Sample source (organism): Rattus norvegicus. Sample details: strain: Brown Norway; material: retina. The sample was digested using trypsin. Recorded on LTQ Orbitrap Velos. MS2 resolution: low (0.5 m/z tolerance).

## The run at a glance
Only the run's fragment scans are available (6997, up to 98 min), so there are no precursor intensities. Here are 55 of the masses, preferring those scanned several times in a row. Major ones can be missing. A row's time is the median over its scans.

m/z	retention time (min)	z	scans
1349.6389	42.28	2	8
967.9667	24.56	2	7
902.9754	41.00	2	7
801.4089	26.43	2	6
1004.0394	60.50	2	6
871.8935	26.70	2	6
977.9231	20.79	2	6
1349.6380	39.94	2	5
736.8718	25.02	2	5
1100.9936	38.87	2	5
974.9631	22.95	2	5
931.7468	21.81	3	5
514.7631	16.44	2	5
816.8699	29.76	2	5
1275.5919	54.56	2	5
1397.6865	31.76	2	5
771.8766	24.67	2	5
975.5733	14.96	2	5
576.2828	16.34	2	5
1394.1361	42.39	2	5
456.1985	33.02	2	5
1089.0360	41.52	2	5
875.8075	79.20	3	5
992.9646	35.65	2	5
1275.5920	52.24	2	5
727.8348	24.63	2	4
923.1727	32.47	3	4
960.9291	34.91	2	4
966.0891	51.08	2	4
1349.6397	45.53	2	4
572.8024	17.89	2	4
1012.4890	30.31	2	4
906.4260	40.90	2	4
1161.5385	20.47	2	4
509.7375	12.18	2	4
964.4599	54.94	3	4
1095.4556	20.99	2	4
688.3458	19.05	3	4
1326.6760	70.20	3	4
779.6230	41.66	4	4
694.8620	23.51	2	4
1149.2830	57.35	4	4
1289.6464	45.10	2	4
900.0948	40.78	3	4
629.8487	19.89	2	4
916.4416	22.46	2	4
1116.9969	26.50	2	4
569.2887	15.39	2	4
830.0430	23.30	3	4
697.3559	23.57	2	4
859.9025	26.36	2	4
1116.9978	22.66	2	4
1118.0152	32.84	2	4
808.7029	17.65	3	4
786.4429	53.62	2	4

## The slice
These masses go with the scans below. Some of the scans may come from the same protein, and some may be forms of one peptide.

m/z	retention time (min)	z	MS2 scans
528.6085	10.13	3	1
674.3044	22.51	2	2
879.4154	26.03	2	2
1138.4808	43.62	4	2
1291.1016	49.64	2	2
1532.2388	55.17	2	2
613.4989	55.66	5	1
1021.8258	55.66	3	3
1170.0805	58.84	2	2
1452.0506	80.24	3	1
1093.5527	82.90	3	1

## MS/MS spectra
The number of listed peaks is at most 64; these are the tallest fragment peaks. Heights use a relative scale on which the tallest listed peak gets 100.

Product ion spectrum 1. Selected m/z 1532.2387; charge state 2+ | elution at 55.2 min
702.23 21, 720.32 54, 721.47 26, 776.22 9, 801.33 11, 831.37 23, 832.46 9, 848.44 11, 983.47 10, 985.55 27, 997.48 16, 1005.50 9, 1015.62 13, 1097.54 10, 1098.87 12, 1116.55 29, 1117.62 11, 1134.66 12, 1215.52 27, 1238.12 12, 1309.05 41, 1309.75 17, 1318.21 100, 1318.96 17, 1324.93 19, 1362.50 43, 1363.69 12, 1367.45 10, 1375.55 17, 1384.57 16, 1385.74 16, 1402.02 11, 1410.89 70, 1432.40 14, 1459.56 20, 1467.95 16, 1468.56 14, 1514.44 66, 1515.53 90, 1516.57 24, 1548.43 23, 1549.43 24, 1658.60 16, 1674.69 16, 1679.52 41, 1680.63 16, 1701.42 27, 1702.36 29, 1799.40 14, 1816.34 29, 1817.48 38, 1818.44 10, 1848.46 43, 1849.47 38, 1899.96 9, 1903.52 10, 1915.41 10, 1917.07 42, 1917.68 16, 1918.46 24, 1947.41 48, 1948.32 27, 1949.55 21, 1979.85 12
Match: TVLDSGISELMTHMWFVMHQPHAGNPK
Reliability: 99%
Assigned peaks: y7-H2O at 702.23, y7 at 720.32, y7 13C at 721.47, y8-NH3 at 831.37, y8-NH3 13C at 832.46, y8 at 848.44, y9 at 985.55, b10-H2O at 997.48, y10 at 1116.55, y10 13C at 1117.62, y11 at 1215.52, y23^2 at 1318.21, y12 at 1362.50, y12 13C at 1363.69, y24^2 at 1375.55, b13 at 1384.57, b13 13C at 1385.74, b25^2 at 1410.89, y25^2 at 1432.40, b14 at 1515.53, b14 13C at 1516.57, y13 at 1548.43, y13 13C at 1549.43, y14 at 1679.52, y14 13C at 1680.63, y16 at 1917.68

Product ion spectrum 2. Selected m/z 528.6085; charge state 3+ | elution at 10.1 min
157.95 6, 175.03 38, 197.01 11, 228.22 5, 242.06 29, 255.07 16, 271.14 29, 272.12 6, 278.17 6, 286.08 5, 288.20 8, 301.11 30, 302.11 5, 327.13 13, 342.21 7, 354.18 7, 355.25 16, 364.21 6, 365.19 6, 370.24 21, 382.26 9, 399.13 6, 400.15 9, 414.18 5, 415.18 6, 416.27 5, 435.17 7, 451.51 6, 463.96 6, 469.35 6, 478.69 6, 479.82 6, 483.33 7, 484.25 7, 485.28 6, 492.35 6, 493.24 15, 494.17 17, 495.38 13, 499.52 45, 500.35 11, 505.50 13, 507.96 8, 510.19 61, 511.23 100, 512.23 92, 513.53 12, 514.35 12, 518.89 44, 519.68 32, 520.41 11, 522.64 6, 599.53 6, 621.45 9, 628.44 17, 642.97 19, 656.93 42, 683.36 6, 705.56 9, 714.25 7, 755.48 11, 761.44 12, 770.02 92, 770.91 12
Match: none found

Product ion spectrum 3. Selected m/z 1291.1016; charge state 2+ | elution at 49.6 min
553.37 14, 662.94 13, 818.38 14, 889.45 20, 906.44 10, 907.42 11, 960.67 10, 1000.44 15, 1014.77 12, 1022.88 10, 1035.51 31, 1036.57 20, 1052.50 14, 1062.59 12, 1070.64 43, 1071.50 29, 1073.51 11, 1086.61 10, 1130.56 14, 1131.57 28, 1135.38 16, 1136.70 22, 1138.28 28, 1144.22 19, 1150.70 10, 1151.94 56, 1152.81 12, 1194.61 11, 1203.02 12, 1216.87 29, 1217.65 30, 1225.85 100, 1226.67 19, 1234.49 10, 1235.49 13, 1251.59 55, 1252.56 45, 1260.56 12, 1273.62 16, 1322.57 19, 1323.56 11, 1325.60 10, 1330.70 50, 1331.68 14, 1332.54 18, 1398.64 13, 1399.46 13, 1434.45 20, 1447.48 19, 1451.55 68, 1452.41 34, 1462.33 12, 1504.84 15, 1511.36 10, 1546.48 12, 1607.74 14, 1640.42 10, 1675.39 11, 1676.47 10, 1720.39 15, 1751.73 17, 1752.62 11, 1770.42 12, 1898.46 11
Match: KYELENEETDAEGNKFLEYFI
Reliability: 99%
Assigned peaks: y4-H2O at 553.37, b7-NH3 at 889.45, b7 at 906.44, b8 at 1035.51, b8 13C at 1036.57, b18^2 at 1070.64, y8 at 1073.51, y9 at 1130.56, y19-H2O^2 or b9 at 1136.70, b19^2 at 1151.94, b20^2 at 1225.85, b10-NH3 at 1234.49, b10 at 1251.59, b10 13C at 1252.56, b11 at 1322.57, b11 13C at 1323.56, y11 at 1330.70, y11 13C at 1331.68, b12 at 1451.55, b12 13C at 1452.41

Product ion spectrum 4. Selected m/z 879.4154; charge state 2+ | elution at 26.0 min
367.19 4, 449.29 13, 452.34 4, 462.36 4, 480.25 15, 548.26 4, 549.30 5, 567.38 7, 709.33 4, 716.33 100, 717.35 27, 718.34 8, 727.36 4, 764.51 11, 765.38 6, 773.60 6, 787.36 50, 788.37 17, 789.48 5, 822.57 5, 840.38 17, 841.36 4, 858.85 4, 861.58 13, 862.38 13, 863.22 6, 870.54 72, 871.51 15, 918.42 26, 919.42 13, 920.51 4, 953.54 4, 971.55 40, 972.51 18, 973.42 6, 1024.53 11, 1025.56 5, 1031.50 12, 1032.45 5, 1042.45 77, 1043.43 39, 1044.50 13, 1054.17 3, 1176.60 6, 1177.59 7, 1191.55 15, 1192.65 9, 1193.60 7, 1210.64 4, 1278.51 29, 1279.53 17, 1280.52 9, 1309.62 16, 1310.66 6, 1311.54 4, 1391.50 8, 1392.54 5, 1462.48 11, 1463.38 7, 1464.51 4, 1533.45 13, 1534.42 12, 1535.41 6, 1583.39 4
Match: HSAALSC(cam)LMAPAVNC(cam)R
Reliability: 99%
Assigned peaks: b4 at 367.19, y3 at 449.29, a5 at 452.34, b5-H2O at 462.36, b5 at 480.25, y4 at 548.26, b6-H2O at 549.30, b6 at 567.38, b7-H2O at 709.33, y6 at 716.33, y6 13C at 717.35, b7 at 727.36, y7 at 787.36, y7 13C at 788.37, b8 at 840.38, b8 13C at 841.36, precursor-H2O^2 at 870.54, y8 at 918.42, y8 13C at 919.42, b9-H2O at 953.54, b9 at 971.55, b9 13C at 972.51, b10-H2O at 1024.53, b10-H2O 13C at 1025.56, y9 at 1031.50, y9 13C at 1032.45, b10 at 1042.45, b10 13C at 1043.43, y10 at 1191.55, y10 13C at 1192.65, b12 at 1210.64, y11 at 1278.51, y11 13C at 1279.53, b13 at 1309.62, b13 13C at 1310.66, y12 at 1391.50, y12 13C at 1392.54

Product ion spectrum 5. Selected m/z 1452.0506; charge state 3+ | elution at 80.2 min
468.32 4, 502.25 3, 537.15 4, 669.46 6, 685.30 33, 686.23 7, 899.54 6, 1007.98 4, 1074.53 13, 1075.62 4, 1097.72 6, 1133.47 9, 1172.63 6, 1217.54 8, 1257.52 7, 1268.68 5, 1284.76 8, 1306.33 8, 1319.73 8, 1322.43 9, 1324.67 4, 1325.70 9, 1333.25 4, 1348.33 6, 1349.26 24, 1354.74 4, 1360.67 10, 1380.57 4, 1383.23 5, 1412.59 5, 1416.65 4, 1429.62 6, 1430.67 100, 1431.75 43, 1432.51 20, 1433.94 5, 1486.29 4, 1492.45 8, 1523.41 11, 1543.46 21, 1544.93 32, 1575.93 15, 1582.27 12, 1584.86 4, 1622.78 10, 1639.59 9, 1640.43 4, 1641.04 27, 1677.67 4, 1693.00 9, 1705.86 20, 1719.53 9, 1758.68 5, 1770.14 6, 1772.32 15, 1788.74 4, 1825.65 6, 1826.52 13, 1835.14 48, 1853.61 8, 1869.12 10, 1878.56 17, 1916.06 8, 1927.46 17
Match: ALGPFYPSRLFDQFFGEGLFEYDLLPFLSSTISPYYR(cit)
Reliability: 30%
Could also be: something unlisted [70%]
Assigned peaks: b5-H2O at 468.32, y3 at 502.25, y5-NH3 at 669.46, y9 at 1074.53, y9 13C at 1075.62, y18-H2O^2 at 1097.72, b23^2 or y23-H2O^2 at 1349.26, y13 at 1544.93, b14-NH3 at 1622.78, b28^2 at 1641.04, b32^2 at 1835.14, y31^2 at 1853.61, b33^2 at 1878.56, b34^2 at 1927.46

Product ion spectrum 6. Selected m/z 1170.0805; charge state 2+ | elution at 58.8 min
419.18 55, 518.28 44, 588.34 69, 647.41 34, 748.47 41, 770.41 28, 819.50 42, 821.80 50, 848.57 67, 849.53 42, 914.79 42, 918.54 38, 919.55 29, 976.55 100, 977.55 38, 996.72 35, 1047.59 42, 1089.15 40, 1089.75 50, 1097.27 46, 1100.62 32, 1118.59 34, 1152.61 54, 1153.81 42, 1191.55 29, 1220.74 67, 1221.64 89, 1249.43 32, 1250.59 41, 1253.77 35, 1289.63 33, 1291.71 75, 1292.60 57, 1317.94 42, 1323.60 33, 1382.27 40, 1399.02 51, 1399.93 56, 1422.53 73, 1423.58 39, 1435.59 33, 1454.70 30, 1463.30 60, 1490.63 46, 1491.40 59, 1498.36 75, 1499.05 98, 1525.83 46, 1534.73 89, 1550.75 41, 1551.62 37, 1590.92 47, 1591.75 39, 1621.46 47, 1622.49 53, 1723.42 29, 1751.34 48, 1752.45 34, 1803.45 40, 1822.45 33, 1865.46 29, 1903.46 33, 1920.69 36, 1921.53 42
Match: VAMQDATAQMAMLQFISSGLPK at M+1
Reliability: 85%
Could also be: something unlisted [15%]
Assigned peaks: y6 at 588.34, b8-H2O at 770.41, y8 at 848.57, y8 13C at 849.53, y9 at 976.55, y9 13C at 977.55, b10 at 1047.59, y10 at 1089.75, b11 at 1118.59, y11 at 1220.74, b12 at 1249.43, y12 at 1291.71, y12 13C at 1292.60, y13 at 1422.53, y13 13C at 1423.58, b14 at 1490.63, y14 at 1550.75, y14 13C at 1551.62

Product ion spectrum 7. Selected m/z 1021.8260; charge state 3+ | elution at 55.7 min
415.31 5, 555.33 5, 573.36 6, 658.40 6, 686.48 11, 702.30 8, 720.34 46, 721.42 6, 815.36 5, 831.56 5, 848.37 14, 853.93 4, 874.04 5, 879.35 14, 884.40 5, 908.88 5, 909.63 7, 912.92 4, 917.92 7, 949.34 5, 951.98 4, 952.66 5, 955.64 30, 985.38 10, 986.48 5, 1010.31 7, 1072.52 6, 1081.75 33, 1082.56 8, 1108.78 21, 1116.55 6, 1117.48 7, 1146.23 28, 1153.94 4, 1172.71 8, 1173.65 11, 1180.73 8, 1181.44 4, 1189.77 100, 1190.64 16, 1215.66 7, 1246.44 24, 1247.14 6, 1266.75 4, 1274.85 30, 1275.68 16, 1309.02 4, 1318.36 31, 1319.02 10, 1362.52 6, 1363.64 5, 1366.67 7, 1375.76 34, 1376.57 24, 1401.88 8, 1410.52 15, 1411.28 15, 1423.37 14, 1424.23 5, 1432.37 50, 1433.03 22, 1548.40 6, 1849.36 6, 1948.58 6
The same neutral mass as scan 1, in a different charge state and at about the same time. The peaks in common include that scan's y8, y9, y10, y11, y12, y23^2, y24^2 and y25^2.
Match: TVLDSGISELMTHMWFVMHQPHAGNPK
Reliability: 99%
Assigned peaks: y4 at 415.31, b6-H2O at 555.33, b6 at 573.36, a7 at 658.40, b7 at 686.48, y7-H2O at 702.30, y7 at 720.34, y7 13C at 721.42, y8 at 848.37, y23^3 at 879.35, b9-H2O at 884.40, y15^2 at 908.88, y9 at 985.38, y9 13C at 986.48, y18-H2O^2 at 1072.52, y18^2 at 1081.75, b19^2 at 1108.78, y10 at 1116.55, y19^2 at 1146.23, b20^2 at 1172.71, y20^2 at 1189.77, y11 at 1215.66, y21^2 at 1246.44, y22^2 at 1274.85, y23-H2O^2 at 1309.02, y23^2 at 1318.36, y12 at 1362.52, y12 13C at 1363.64, y24^2 at 1375.76, b25^2 at 1410.52, y25-H2O^2 at 1423.37, y25^2 at 1432.37

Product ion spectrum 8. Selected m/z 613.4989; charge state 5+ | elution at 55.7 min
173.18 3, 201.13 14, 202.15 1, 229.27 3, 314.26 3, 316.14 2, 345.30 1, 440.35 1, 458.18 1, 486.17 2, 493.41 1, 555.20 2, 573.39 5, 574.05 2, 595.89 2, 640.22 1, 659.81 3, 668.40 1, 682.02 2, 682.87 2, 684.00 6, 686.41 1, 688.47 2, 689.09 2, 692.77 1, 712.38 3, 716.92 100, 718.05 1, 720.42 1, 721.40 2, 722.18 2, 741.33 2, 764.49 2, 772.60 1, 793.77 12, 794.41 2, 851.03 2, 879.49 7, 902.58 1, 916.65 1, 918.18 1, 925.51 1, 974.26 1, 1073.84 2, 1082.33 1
Match: TVLDSGISELMTHMWFVMHQPHAGNPK
Reliability: 99%
Assigned peaks: a2 at 173.18, b2 at 201.13, b3 at 314.26, y5 at 486.17, b6 at 573.39, y18^3 at 721.40, y20^3 at 793.77

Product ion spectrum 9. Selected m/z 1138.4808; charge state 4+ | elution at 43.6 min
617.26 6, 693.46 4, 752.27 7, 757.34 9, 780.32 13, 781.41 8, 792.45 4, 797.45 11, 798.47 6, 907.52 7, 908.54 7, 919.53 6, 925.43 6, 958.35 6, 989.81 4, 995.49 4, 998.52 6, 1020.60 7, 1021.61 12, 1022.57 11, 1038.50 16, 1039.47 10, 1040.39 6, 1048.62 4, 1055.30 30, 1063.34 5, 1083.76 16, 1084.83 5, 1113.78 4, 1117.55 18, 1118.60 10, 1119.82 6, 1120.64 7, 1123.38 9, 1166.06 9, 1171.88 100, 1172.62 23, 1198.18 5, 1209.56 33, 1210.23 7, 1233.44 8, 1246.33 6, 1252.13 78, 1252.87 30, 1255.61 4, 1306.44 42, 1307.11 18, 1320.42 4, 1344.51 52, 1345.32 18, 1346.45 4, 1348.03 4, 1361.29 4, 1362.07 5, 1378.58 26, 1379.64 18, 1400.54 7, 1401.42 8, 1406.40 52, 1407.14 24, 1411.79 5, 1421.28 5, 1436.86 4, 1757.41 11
Match: GYIWNYGAIPQTWEDPGHSDEHTGC(cam)C(cam)GDNDPIDVC(cam)EIGSK at M+1
Reliability: 80%
Could also be: something unlisted [20%]
Assigned peaks: y6 at 693.46, b6-NH3 at 780.32, b6-NH3 13C at 781.41, y7 at 792.45, b6 at 797.45, b6 13C at 798.47, b8 at 925.43, b9-NH3 at 1021.61, b9 at 1038.50, b9 13C at 1039.47, y10 at 1117.55, y10 13C at 1118.60, y20-H2O^2 or y20-NH3^2 at 1123.38, y31^3 at 1171.88, y22^2 at 1233.44, y34^3 at 1252.13, y35^3 at 1306.44, y36^3 at 1344.51, y25^2 at 1378.58, y37^3 at 1406.40

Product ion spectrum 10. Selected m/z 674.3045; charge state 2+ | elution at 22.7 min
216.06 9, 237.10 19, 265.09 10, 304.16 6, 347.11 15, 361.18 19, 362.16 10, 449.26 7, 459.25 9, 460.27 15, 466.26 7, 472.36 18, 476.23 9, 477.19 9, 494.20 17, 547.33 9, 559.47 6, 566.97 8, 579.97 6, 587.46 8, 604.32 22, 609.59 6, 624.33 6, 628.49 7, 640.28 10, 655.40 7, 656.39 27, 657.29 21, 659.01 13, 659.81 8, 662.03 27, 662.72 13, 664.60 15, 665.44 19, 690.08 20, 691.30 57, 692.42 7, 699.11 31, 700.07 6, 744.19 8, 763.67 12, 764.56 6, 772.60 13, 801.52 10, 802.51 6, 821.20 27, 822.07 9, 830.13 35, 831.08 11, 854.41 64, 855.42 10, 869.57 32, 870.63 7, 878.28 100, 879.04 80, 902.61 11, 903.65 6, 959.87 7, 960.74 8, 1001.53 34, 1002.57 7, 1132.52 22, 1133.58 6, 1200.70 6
Match: TNMFYSGSGVER
Reliability: 99%
Assigned peaks: b2 at 216.06, y2 at 304.16, b3 at 347.11, y4 at 460.27, a4 at 466.26, b4-H2O at 476.23, b4-NH3 at 477.19, b4 at 494.20, y5 at 547.33, y10^2 at 566.97, y6 at 604.32, b5-NH3 at 640.28, b5 at 657.29, precursor-H2O^2 at 665.44, y7 at 691.30, y7 13C at 692.42, b6 at 744.19, y8 at 854.41, y8 13C at 855.42, y9 at 1001.53, y9 13C at 1002.57, y10 at 1132.52, y10 13C at 1133.58

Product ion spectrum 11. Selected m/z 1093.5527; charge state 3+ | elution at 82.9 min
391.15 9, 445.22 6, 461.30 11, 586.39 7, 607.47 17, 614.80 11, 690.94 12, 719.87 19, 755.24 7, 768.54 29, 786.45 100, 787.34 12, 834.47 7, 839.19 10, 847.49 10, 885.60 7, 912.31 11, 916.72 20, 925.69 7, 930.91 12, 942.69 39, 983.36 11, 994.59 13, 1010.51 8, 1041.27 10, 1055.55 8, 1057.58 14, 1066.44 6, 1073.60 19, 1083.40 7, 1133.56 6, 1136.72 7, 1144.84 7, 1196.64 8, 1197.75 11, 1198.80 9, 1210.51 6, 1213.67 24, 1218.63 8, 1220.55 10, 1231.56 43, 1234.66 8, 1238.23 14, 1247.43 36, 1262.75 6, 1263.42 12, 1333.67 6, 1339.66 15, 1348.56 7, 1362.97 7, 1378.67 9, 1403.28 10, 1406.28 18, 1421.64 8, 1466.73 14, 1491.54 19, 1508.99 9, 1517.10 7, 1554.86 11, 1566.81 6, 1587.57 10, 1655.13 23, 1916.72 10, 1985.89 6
Match: QLQDAGFSLLSAFIYDFC(cam)IFGVPEVINSK
Reliability: 90%
Assigned peaks: y4 at 461.30, y7-H2O at 768.54, y7 at 786.45, y7 13C at 787.34, b8 at 847.49, y9-NH3 at 925.69, y9 at 942.69, b10-H2O at 1055.55, b10 at 1073.60, b21^2 at 1197.75, b12-H2O at 1213.67, b12 at 1231.56, b22-H2O^2 at 1238.23, b22^2 at 1247.43, y23^2 at 1333.67, b13 at 1378.67, b26^2 at 1466.73, b17 at 1916.72

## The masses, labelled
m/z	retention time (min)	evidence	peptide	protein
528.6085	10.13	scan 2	no label	-
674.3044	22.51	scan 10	TNMFYSGSGVER	Lgsn
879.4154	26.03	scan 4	HSAALSC(cam)LMAPAVNC(cam)R	Lgsn
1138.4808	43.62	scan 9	GYIWNYGAIPQTWEDPGHSDEHTGC(cam)C(cam)GDNDPIDVC(cam)EIGSK at M+1 (uncertain)	Ppa1, if the peptide is right
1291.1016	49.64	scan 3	KYELENEETDAEGNKFLEYFI	Lgsn
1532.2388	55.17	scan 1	TVLDSGISELMTHMWFVMHQPHAGNPK	Cryaa
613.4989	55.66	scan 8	TVLDSGISELMTHMWFVMHQPHAGNPK	Cryaa
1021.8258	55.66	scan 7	TVLDSGISELMTHMWFVMHQPHAGNPK	Cryaa
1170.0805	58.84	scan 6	VAMQDATAQMAMLQFISSGLPK at M+1	Aco2
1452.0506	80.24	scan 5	ALGPFYPSRLFDQFFGEGLFEYDLLPFLSSTISPYYR(cit) (only a guess)	Cryaa, if the peptide is right
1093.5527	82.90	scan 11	QLQDAGFSLLSAFIYDFC(cam)IFGVPEVINSK	Lgsn

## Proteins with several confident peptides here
- Scans 3, 4, 10 and 11: 4 peptides of Lengsin (Lgsn, Q7TT51). These scans cover residues 246-274, 377-388, 403-418 and 541-561 of its 561 residues.